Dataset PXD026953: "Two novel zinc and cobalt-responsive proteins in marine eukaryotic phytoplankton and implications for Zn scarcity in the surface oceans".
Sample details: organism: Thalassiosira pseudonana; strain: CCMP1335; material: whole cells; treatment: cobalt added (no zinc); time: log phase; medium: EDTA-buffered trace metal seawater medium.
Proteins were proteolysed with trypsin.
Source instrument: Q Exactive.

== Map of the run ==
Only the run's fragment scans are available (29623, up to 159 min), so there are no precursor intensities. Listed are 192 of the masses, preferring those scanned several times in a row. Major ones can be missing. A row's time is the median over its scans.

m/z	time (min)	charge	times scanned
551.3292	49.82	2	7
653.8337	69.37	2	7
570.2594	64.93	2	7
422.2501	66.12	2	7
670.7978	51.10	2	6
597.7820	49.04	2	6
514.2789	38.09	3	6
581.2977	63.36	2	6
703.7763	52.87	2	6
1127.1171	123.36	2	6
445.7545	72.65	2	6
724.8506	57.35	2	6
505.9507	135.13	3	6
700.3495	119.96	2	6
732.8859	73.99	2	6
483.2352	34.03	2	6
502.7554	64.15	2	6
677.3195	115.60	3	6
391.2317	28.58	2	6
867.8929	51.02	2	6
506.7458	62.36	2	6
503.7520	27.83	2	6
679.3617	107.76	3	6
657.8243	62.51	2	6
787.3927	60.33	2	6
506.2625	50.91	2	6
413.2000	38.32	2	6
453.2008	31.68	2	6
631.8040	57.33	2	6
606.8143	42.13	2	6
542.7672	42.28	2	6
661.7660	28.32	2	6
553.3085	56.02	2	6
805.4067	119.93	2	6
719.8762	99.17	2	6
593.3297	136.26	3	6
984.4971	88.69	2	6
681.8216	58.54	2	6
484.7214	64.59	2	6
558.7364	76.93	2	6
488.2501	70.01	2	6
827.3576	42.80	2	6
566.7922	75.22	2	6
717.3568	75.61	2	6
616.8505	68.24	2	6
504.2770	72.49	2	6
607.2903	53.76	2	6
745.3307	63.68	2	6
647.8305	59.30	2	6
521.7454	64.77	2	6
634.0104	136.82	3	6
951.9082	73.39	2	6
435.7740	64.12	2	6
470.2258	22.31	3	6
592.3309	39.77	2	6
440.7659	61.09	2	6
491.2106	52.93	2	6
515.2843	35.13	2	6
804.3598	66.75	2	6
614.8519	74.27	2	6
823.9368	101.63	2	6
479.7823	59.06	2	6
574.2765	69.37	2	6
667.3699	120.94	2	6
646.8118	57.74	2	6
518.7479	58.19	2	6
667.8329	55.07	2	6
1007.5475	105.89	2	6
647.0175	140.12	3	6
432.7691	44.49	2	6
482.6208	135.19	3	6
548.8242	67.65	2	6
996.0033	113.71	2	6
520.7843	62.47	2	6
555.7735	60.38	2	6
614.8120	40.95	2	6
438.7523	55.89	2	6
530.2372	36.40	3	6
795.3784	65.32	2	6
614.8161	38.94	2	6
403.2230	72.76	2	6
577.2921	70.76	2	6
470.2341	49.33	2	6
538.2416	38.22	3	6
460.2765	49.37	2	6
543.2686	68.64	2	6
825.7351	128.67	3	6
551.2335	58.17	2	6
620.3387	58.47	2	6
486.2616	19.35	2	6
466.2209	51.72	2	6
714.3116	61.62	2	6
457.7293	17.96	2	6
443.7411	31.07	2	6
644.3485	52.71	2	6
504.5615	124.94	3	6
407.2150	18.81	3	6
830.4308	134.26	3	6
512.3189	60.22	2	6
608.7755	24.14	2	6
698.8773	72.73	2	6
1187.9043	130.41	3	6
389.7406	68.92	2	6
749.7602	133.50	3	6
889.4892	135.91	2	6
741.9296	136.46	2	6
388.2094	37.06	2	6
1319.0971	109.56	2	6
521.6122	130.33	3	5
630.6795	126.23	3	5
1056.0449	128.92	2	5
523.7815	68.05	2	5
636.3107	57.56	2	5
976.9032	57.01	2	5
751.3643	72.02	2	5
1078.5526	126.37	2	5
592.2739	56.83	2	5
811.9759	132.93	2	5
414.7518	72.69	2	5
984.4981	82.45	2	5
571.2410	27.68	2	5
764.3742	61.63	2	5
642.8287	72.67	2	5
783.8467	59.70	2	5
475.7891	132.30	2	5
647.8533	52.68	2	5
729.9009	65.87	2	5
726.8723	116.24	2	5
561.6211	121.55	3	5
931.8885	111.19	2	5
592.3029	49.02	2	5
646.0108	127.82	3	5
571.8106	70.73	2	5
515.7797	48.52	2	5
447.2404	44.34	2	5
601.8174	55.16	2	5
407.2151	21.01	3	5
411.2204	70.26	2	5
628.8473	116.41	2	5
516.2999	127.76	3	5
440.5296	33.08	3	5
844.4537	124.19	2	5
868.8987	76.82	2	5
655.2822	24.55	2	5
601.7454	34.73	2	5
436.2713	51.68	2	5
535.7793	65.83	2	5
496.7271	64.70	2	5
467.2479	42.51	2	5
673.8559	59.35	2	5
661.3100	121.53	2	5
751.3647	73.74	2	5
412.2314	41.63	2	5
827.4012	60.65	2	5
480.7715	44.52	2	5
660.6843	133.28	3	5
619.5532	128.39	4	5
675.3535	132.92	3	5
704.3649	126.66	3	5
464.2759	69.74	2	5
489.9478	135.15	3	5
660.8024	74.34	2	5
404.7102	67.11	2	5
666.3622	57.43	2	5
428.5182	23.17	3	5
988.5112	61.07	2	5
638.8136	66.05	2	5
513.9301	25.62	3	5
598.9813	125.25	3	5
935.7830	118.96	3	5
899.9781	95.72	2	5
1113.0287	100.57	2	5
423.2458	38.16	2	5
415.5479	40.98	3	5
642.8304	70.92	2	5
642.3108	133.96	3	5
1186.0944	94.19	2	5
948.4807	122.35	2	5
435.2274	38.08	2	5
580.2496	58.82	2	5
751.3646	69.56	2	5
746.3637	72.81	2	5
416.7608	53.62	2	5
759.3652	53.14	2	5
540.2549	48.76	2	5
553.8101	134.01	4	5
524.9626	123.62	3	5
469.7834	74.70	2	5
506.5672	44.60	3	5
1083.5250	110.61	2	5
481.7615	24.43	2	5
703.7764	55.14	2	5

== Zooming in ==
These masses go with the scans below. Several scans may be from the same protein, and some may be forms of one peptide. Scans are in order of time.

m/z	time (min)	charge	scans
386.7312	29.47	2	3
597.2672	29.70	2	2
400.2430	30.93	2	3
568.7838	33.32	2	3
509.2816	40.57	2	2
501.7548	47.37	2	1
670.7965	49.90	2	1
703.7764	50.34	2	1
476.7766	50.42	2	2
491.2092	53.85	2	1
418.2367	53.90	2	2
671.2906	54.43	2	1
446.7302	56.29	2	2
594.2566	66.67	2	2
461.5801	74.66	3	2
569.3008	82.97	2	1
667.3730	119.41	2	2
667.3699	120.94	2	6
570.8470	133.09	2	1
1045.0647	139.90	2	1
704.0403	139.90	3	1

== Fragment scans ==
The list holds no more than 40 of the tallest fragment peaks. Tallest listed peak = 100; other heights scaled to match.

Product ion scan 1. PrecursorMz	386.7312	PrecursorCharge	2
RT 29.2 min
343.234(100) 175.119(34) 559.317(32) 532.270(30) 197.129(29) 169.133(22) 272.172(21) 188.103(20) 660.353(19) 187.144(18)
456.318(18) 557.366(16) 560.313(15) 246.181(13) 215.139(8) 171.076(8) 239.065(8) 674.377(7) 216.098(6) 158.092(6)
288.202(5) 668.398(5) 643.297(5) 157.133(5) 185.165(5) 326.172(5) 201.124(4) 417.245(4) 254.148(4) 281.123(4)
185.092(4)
Assigned peaks: 188.103 = a2+; 216.098 = b2+; 246.181 = y2+; 343.234 = y3+; 456.318 = y4+; 557.366 = y5+
Peptide: NTTIPVK
Probability correct: 0.95

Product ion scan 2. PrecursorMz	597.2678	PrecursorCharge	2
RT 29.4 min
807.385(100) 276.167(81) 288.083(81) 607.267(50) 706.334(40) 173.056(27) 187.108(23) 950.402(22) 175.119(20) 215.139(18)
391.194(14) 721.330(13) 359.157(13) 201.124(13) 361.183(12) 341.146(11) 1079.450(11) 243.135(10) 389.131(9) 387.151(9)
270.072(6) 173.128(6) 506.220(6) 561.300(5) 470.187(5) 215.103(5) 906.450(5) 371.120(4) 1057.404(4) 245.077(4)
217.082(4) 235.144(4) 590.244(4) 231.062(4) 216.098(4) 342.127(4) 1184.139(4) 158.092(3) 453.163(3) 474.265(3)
Assigned peaks: 158.092 = y1-NH3+; 173.056 = b2+; 173.128 = VT-CO internal; 175.119 = y1+; 187.108 = DV-CO internal; 201.124 = VT internal; 215.103 = DV internal; 217.082 = TD internal; 231.062 = DD internal; 270.072 = b3-H2O+; 276.167 = y2+; 288.083 = b3+; 359.157 = a4+; 387.151 = b4+; 391.194 = y3+; 470.187 = b5-H2O+; 506.220 = y4+; 590.244 = y5-NH3+; 607.267 = y5+; 706.334 = y6+; 807.385 = y7+; 906.450 = y8+
Peptide: GDDVTVTDDTR
Probability correct: 0.99

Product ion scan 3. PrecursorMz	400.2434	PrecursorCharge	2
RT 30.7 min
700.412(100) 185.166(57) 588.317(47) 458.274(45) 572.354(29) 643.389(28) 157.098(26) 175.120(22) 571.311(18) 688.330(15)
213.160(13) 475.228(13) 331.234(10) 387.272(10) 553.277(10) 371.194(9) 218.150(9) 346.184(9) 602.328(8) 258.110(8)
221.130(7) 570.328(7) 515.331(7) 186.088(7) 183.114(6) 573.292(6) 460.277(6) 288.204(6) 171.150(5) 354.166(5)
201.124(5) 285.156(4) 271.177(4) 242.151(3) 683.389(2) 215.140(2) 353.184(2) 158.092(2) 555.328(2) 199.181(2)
Assigned peaks: 157.098 = b2+; 158.092 = y1-NH3+; 175.120 = y1+; 185.166 = VI-CO internal; 186.088 = GQ internal; 213.160 = VI internal; 271.177 = y2-NH3+; 285.156 = b4+; 288.204 = y2+; 387.272 = y3+; 515.331 = y4+; 555.328 = y5-NH3+; 572.354 = y5+; 643.389 = y6+; 683.389 = y7-NH3+; 700.412 = y7+
Peptide: VGAGQVIR
Probability correct: 0.99

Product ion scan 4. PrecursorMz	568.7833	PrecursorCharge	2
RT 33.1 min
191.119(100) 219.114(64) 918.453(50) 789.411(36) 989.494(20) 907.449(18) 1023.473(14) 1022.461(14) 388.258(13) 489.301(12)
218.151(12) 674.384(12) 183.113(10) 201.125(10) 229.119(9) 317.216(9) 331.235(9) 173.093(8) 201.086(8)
Assigned peaks: 173.093 = TA internal; 191.119 = a2+; 201.086 = AE internal; 201.125 = y2-NH3+; 218.151 = y2+; 219.114 = b2+; 317.216 = y3+; 388.258 = y4+; 489.301 = y5+; 674.384 = y7+; 789.411 = y8+; 918.453 = y9+; 989.494 = y10+
Peptide: FAEDANTAVAK
Probability correct: 0.99

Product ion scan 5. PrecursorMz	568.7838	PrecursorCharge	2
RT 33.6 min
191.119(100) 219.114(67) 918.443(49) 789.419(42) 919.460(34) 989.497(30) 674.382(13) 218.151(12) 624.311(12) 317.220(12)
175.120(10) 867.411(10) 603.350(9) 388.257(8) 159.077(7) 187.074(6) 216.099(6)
The same precursor as scan 4. Recurring here: scan 4's b2+, y2+, y3+, y4+, y7+, y8+, y9+ and y10+.
Assigned peaks: 159.077 = DA-CO internal; 187.074 = DA internal; 191.119 = a2+; 216.099 = NT internal; 218.151 = y2+; 219.114 = b2+; 317.220 = y3+; 388.257 = y4+; 603.350 = y6+; 674.382 = y7+; 789.419 = y8+; 918.443 = y9+; 989.497 = y10+
Peptide: FAEDANTAVAK
Probability correct: 0.99

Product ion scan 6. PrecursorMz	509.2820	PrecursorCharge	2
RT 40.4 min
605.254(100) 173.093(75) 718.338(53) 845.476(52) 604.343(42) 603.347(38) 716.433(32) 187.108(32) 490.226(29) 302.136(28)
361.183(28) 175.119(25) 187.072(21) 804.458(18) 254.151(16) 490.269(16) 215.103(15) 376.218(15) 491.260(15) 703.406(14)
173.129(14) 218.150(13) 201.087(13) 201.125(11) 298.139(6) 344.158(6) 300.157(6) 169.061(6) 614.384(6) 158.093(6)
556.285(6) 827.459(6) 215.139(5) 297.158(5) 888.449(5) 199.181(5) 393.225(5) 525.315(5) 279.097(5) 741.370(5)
Assigned peaks: 173.093 = b2+; 201.125 = y2-NH3+; 218.150 = y2+; 302.136 = b3+; 344.158 = NSAA internal; 376.218 = y4+; 490.269 = y5+; 603.347 = y6+; 716.433 = y7+; 827.459 = y8-H2O+; 845.476 = y8+
Peptide: TAELLNSAAK
Probability correct: 0.99

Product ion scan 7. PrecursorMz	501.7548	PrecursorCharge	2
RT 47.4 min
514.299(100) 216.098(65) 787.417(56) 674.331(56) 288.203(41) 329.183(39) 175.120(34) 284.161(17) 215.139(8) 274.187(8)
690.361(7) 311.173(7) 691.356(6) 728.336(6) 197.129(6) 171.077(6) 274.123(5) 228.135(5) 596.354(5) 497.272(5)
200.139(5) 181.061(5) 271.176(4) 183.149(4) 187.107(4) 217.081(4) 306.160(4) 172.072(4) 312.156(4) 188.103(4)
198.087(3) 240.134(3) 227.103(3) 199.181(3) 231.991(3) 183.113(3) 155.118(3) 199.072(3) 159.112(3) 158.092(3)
Assigned peaks: 158.092 = y1-NH3+; 175.120 = y1+; 188.103 = a2+; 198.087 = b2-H2O+; 199.072 = b2-NH3+; 200.139 = NL-CO internal; 216.098 = b2+; 227.103 = PE internal; 228.135 = NL internal; 271.176 = y2-NH3+; 274.123 = LC(cam) internal; 288.203 = y2+; 311.173 = b3-H2O+; 312.156 = b3-NH3+; 329.183 = b3+; 497.272 = y4-NH3+; 514.299 = y4+; 674.331 = y5+; 787.417 = y6+
Peptide: TNLC(cam)PEIR
Probability correct: 0.99

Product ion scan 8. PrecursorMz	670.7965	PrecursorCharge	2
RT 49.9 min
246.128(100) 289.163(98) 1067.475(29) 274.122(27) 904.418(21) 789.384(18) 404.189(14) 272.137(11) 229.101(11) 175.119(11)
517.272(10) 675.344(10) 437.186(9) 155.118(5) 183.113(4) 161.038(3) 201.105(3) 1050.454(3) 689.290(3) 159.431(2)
Assigned peaks: 175.119 = y1+; 246.128 = a2+; 272.137 = y2-NH3+; 274.122 = b2+; 289.163 = y2+; 404.189 = y3+; 437.186 = b3+; 517.272 = y4+; 675.344 = y6+; 789.384 = y7+; 904.418 = y8+; 1050.454 = y9-NH3+; 1067.475 = y9+
Peptide: C(cam)LYDNGTLDNR
Probability correct: 0.99

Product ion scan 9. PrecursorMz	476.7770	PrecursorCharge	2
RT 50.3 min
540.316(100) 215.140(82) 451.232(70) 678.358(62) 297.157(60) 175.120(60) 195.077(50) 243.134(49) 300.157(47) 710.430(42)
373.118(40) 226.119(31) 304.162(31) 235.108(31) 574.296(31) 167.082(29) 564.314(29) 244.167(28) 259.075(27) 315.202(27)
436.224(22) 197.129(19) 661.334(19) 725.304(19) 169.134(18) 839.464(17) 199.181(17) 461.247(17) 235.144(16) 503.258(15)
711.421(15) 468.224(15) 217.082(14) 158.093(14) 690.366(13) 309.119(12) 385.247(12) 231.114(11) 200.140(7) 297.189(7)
Assigned peaks: 215.140 = a2+; 243.134 = b2+; 244.167 = y2+; 297.157 = PQA internal; 300.157 = b3+; 315.202 = y3+; 540.316 = y5+; 710.430 = y7+; 839.464 = y8+
Peptide: LEGIPQAPK
Probability correct: 0.90

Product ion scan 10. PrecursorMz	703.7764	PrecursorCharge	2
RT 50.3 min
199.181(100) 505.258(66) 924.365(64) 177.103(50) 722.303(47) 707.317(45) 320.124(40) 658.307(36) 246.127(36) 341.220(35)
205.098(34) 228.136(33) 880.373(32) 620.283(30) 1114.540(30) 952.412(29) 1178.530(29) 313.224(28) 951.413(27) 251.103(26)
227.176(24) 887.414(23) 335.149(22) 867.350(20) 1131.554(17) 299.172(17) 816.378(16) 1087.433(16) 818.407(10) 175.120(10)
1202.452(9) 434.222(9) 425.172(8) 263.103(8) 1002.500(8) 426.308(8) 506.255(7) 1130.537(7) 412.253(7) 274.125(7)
Assigned peaks: 175.120 = y1+; 177.103 = a2+; 205.098 = b2+; 320.124 = b3+; 335.149 = y2+; 425.172 = y7-H2O++; 434.222 = y3+; 505.258 = y4+; 620.283 = y5+; 707.317 = y6+; 867.350 = y7+; 924.365 = y8+; 1087.433 = y9+; 1202.452 = y10+
Peptide: GFDYGC(cam)SDAVC(cam)R
Probability correct: 0.99
Probable co-eluting peptide: IIGGIAGTPM(ox)EDSK (2+), giving 227.176 = b2+; 341.220 = b4+; 722.303 = y6+; 880.373 = y8+; 951.413 = y9+

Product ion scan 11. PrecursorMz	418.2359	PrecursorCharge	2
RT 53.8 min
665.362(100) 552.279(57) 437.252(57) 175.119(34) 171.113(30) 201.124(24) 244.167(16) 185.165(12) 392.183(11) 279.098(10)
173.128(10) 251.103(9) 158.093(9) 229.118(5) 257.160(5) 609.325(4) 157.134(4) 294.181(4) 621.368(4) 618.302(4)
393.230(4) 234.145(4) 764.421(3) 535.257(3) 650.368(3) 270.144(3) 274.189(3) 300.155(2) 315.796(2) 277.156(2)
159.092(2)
Assigned peaks: 158.093 = y1-NH3+; 171.113 = b2+; 175.119 = y1+; 201.124 = ID-CO internal; 229.118 = ID internal; 251.103 = DY-CO internal; 257.160 = y2-NH3+; 274.189 = y2+; 279.098 = DY internal; 392.183 = IDY internal; 437.252 = y3+; 535.257 = y4-NH3+; 552.279 = y4+; 665.362 = y5+
Peptide: AVIDYVR
Probability correct: 0.99

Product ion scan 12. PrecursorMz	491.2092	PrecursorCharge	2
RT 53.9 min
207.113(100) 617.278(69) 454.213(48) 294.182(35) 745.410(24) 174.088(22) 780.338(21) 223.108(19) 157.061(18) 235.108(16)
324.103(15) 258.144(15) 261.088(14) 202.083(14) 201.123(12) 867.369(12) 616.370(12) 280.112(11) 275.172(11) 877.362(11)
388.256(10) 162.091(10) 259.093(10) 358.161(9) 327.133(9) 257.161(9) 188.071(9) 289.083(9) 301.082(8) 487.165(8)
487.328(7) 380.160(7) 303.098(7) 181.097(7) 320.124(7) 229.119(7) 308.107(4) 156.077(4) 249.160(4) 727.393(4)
Assigned peaks: 174.088 = a2+; 202.083 = b2+; 294.182 = y2+; 454.213 = y3+; 487.165 = YYC(cam) internal; 617.278 = y4+; 780.338 = y5+; 867.369 = y6+
Peptide: NSYYC(cam)FK
Probability correct: 0.99

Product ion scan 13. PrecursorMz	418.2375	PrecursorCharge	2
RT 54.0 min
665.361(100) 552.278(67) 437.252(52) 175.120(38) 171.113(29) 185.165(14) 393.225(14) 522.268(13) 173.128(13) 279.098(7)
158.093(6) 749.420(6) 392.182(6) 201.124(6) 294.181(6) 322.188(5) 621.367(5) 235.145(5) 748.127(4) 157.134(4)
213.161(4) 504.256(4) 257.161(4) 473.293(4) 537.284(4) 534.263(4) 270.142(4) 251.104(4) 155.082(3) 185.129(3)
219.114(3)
The same precursor as scan 11 and at about the same time. The peaks in common include that scan's b2+, y1+, y3+, y4+ and y5+.
Assigned peaks: 158.093 = y1-NH3+; 171.113 = b2+; 175.120 = y1+; 185.165 = VI-CO internal; 213.161 = VI internal; 251.104 = DY-CO internal; 257.161 = y2-NH3+; 279.098 = DY internal; 392.182 = IDY internal; 437.252 = y3+; 534.263 = y4-H2O+; 552.278 = y4+; 665.361 = y5+
Peptide: AVIDYVR
Probability correct: 0.90

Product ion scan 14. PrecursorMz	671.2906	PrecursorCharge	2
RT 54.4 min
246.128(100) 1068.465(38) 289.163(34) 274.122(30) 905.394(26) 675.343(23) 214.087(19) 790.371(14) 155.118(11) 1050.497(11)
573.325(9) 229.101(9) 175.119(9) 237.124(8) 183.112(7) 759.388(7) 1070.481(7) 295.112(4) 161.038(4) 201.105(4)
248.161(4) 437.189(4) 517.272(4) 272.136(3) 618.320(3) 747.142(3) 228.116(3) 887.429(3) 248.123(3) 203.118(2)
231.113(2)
Against scan 8, this peptide measures about 0.99 Da heavier. Shared peaks include that scan's b2+, b3+, y1+, y2+, y4+ and y6+. Moved by the same mass: that scan's y7+ to 790.371, y8+ to 905.394, y9+ to 1068.465.
Assigned peaks: 175.119 = y1+; 246.128 = a2+; 272.136 = y2-NH3+; 274.122 = b2+; 289.163 = y2+; 437.189 = b3+; 517.272 = y4+; 618.320 = y5+; 675.343 = y6+; 790.371 = y7+; 905.394 = y8+; 1068.465 = y9+
Peptide: C(cam)LYDN(deam)GTLDNR
Probability correct: 0.99

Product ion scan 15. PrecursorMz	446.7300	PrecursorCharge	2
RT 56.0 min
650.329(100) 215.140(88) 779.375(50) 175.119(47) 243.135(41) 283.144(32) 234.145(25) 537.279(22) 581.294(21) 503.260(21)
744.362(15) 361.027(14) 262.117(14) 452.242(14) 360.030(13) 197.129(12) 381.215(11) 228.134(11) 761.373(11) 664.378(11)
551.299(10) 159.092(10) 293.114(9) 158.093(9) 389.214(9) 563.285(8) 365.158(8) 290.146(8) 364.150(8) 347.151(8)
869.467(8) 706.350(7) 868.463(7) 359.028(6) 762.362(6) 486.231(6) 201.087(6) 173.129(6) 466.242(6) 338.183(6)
Assigned peaks: 158.093 = y1-NH3+; 175.119 = y1+; 215.140 = a2+; 243.135 = b2+; 262.117 = FN internal; 290.146 = y2+; 389.214 = y3+; 486.231 = b4-H2O+; 503.260 = y4+; 650.329 = y5+; 779.375 = y6+
Peptide: IEFNVDR
Probability correct: 0.95

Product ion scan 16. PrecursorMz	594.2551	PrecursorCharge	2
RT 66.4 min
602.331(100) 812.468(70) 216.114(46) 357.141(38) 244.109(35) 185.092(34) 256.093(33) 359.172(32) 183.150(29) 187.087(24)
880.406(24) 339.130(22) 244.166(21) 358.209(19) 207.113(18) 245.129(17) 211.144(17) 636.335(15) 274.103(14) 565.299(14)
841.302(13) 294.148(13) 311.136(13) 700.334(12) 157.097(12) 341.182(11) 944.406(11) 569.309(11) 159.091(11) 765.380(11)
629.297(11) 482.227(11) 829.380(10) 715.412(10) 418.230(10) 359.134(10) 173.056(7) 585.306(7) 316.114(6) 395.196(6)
Assigned peaks: 159.091 = imm. W; 216.114 = a2+; 244.109 = b2+; 294.148 = y2+; 316.114 = DEA internal; 359.134 = b3+; 395.196 = y3+; 418.230 = y4-CH4SO+; 482.227 = y4+; 565.299 = y5-CH4SO+; 629.297 = y5+; 636.335 = y6-CH4SO+; 700.334 = y6+; 765.380 = y7-CH4SO+; 829.380 = y7+; 880.406 = y8-CH4SO+; 944.406 = y8+
Peptide: GWDEAFSTM(ox)K
Probability correct: 0.99
Probable co-eluting peptide: GDTTPLPFNPK (2+), giving 173.056 = b2+; 244.166 = y2+; 274.103 = b3+; 358.209 = y3+; 602.331 = y5+; 715.412 = y6+; 812.468 = y7+

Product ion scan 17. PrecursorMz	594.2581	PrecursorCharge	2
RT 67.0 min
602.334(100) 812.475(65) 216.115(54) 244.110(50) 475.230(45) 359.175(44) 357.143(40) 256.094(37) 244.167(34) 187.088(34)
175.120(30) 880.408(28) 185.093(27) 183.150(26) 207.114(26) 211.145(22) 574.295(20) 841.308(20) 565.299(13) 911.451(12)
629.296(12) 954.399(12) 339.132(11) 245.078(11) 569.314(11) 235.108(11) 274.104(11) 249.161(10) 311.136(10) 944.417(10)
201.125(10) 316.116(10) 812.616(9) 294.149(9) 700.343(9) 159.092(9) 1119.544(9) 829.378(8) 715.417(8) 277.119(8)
The same precursor as scan 16. Shared peaks include that scan's b2+, y2+, y5+, y6+, y7+ and y8+.
Assigned peaks: 159.092 = imm. W; 216.115 = a2+; 244.110 = b2+; 277.119 = y2-NH3+; 294.149 = y2+; 565.299 = y5-CH4SO+; 629.296 = y5+; 700.343 = y6+; 829.378 = y7+; 880.408 = y8-CH4SO+; 944.417 = y8+
Peptide: GWDEAFSTM(ox)K
Probability correct: 0.99
Probable co-eluting peptide: GDTTPLPFNPK (2+), giving 244.167 = y2+; 274.104 = b3+; 602.334 = y5+; 715.417 = y6+; 812.475 = y7+

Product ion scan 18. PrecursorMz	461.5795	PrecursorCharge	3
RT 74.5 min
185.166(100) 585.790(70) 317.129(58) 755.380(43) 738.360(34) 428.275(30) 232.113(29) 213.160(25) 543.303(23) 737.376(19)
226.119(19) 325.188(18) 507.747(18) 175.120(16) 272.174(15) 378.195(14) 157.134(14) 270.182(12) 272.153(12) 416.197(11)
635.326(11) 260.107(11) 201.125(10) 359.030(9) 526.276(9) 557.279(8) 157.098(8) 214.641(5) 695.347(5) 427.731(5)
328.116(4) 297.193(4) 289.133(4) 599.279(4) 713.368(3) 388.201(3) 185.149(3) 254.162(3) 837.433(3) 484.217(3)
Assigned peaks: 157.098 = VG internal; 175.120 = y1+; 185.166 = a2+; 213.160 = b2+; 214.641 = y3++; 232.113 = VC(cam)-CO internal; 254.162 = y2-H2O+; 260.107 = VC(cam) internal; 270.182 = b3+; 272.153 = y4++; 272.174 = y2+; 317.129 = GVC(cam) internal; 328.116 = PDD internal; 378.195 = y6++; 416.197 = VGVC(cam) internal; 427.731 = y7++; 428.275 = y3+; 484.217 = PDDR internal; 507.747 = y8++; 526.276 = y4-NH3+; 543.303 = y4+; 557.279 = y9++; 585.790 = y10++; 635.326 = y11++; 737.376 = y6-H2O+; 738.360 = y6-NH3+; 755.380 = y6+; 837.433 = y7-NH3+
Peptide: LVGVC(cam)VPDDRPR
Probability correct: 0.99

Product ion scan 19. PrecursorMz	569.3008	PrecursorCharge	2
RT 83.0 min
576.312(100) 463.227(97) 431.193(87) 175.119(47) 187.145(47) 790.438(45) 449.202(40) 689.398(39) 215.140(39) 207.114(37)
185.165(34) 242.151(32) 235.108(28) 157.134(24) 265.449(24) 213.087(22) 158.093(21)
Assigned peaks: 158.093 = y1-NH3+; 175.119 = y1+; 187.145 = TI-CO internal; 207.114 = AY-CO internal; 215.140 = TI internal; 235.108 = AY internal; 431.193 = b4-H2O+; 449.202 = b4+; 463.227 = y4+; 576.312 = y5+; 689.398 = y6+; 790.438 = y7+
Peptide: (ac)-AAYTILSSNR
Probability correct: 0.95

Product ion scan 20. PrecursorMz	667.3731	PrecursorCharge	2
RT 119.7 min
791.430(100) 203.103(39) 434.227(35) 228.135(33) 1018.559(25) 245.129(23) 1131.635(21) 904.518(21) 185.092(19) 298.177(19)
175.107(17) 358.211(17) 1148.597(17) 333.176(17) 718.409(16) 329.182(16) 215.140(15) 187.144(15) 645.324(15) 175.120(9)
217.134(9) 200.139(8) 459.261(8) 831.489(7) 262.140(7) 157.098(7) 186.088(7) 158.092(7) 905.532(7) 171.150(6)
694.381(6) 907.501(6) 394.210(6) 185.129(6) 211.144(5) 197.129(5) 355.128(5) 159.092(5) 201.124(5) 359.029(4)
Assigned peaks: 175.107 = a2+; 185.092 = b2-H2O+; 187.144 = TI-CO internal; 197.129 = TI-H2O internal; 200.139 = IN-CO internal; 203.103 = b2+; 211.144 = LP internal; 215.140 = TI internal; 217.134 = PF-CO internal; 228.135 = IN internal; 245.129 = PF internal; 262.140 = y2+; 298.177 = b3-H2O+; 329.182 = TIN internal; 333.176 = y3+; 358.211 = LPF internal; 434.227 = y4+; 459.261 = PFIT internal; 645.324 = PFITAD internal; 694.381 = y6+; 791.430 = y7+; 904.518 = y8+; 1018.559 = y9+; 1131.635 = y10+
Peptide: TTINLPFITADK
Probability correct: 0.99

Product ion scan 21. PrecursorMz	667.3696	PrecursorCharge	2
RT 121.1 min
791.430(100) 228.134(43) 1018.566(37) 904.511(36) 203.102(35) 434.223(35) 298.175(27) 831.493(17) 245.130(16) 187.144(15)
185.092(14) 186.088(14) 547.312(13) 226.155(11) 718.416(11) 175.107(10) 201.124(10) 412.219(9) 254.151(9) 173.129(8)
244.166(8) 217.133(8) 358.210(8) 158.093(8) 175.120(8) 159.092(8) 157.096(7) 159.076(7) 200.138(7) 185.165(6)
Same precursor as scan 20. Recurring here: that scan's b2+, y4+, y7+, y8+ and y9+.
Assigned peaks: 175.107 = a2+; 185.092 = b2-H2O+; 200.138 = IN-CO internal; 203.102 = b2+; 217.133 = PF-CO internal; 228.134 = IN internal; 245.130 = PF internal; 298.175 = b3-H2O+; 358.210 = LPF internal; 412.219 = b4-H2O+; 434.223 = y4+; 547.312 = y5+; 791.430 = y7+; 904.511 = y8+; 1018.566 = y9+
Peptide: TTINLPFITADK
Probability correct: 0.99

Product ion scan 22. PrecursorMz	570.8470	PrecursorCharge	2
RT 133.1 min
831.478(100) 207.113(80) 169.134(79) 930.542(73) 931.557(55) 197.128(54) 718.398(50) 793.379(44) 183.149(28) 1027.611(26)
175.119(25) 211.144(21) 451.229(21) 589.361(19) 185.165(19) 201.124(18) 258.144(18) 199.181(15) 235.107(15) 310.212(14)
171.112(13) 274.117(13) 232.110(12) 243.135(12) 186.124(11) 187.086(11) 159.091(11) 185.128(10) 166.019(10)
Assigned peaks: 183.149 = a2+; 211.144 = b2+; 258.144 = y2-H2O+; 310.212 = b3+; 589.361 = y5+; 718.398 = y6+; 831.478 = y7+; 930.542 = y8+; 1027.611 = y9+
Peptide: LPVIESLLEK
Probability correct: 0.99

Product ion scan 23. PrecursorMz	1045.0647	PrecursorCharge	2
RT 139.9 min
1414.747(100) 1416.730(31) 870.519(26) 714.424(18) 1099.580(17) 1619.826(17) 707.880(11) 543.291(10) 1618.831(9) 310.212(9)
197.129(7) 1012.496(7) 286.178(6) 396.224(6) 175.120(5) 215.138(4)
Assigned peaks: 175.120 = y1+; 197.129 = b2-H2O+; 215.138 = b2+; 286.178 = TLA internal; 310.212 = b3-H2O+; 707.880 = y14++; 714.424 = y7+; 870.519 = y9+; 1099.580 = y11+; 1414.747 = y14+; 1618.831 = y16+; 1619.826 = y16+ isotope
Peptide: LTLAAGFPFANDGVAALQGVR isolated at M+1
Probability correct: 0.90

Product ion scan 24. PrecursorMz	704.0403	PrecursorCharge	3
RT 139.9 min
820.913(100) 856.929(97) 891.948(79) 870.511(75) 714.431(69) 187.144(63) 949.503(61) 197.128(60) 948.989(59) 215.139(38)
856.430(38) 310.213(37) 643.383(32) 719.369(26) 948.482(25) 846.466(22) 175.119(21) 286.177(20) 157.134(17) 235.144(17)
Assigned peaks: 175.119 = y1+; 187.144 = a2+; 197.128 = b2-H2O+; 215.139 = b2+; 286.177 = TLA internal; 310.213 = b3-H2O+; 643.383 = y6+; 714.431 = y7+; 820.913 = y16++; 856.430 = y17++; 870.511 = y9+; 891.948 = y18++; 948.482 = y19++
Peptide: LTLAAGFPFANDGVAALQGVR + a sodium ion in place of a proton (+21.982 Da) (site open)
Probability correct: 0.40

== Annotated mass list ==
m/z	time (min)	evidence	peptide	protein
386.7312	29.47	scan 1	NTTIPVK	dnaK
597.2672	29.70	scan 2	GDDVTVTDDTR	PGK1
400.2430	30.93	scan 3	VGAGQVIR	peptidylprolyl isomerase (B8BZS4)
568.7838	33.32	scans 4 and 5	FAEDANTAVAK	PGK1
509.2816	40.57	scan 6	TAELLNSAAK	Dehydrogenase E1 component domain-containing protein (B8C5Q0)
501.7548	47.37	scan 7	TNLC(cam)PEIR	S-formylglutathione hydrolase (B8BYX0)
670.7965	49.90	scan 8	C(cam)LYDNGTLDNR	Kazal-like domain-containing protein (B8C788)
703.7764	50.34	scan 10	GFDYGC(cam)SDAVC(cam)R	Kazal-like domain-containing protein (B8C788)
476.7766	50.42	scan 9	LEGIPQAPK	dnaK
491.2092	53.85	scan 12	NSYYC(cam)FK	Kazal-like domain-containing protein (B8C788)
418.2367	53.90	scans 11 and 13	AVIDYVR	Dehydrogenase E1 component domain-containing protein (B8C5Q0)
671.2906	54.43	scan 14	C(cam)LYDN(deam)GTLDNR	Kazal-like domain-containing protein (B8C788)
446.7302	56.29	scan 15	IEFNVDR	Uncharacterized protein (B8BZ49)
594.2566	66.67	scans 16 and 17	GWDEAFSTM(ox)K	peptidylprolyl isomerase (B8BZS4)
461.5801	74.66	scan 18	LVGVC(cam)VPDDRPR	Kazal-like domain-containing protein (B8C788)
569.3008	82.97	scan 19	(ac)-AAYTILSSNR	S-formylglutathione hydrolase (B8BYX0)
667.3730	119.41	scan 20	TTINLPFITADK	dnaK
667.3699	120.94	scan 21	TTINLPFITADK	dnaK
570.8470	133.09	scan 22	LPVIESLLEK	PGK1
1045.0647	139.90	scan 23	LTLAAGFPFANDGVAALQGVR isolated at M+1	Uncharacterized protein (B8BZ49)
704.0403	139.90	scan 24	LTLAAGFPFANDGVAALQGVR with a sodium ion in place of a proton (+21.982 Da); the site is not settled (only a guess)	Uncharacterized protein (B8BZ49), if the peptide is right

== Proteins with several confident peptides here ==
- Scans 1, 9, 20 and 21: 3 peptides of Chaperone protein dnaK (dnaK, A0T0X1, Thalassiosira pseudonana). These scans cover residues 274-285, 410-416 and 454-462 of its 602 residues.
- Scans 2, 4, 5 and 22: 3 peptides of Phosphoglycerate kinase (PGK1, B8BXW2, Thalassiosira pseudonana). These scans cover residues 12-22, 192-201 and 262-272 of its 386 residues.
- Scans 3, 16 and 17: 2 peptides of peptidylprolyl isomerase (THAPSDRAFT_33855, B8BZS4, Thalassiosira pseudonana). These scans cover residues 59-76 of its 116 residues.
- Scans 6, 11 and 13: 2 peptides of Dehydrogenase E1 component domain-containing protein (THAPSDRAFT_16169, B8C5Q0, Thalassiosira pseudonana). These scans cover residues 174-183 and 240-246 of its 343 residues.
- Scans 7 and 19: 2 peptides of S-formylglutathione hydrolase (THAPSDRAFT_268548, B8BYX0, Thalassiosira pseudonana). These scans cover residues 2-11 and 396-403 of its 664 residues.
- Scans 8, 10, 12, 14 and 18: 4 peptides of Kazal-like domain-containing protein (THAPSDRAFT_23813, B8C788, Thalassiosira pseudonana). These scans cover residues 190-201, 260-282 and 307-313 of its 326 residues.
- Scans 15 and 23: 2 peptides of Uncharacterized protein (THAPSDRAFT_4385, B8BZ49, Thalassiosira pseudonana). These scans cover residues 181-187 and 194-214 of its 414 residues. Scan 24 may belong here too.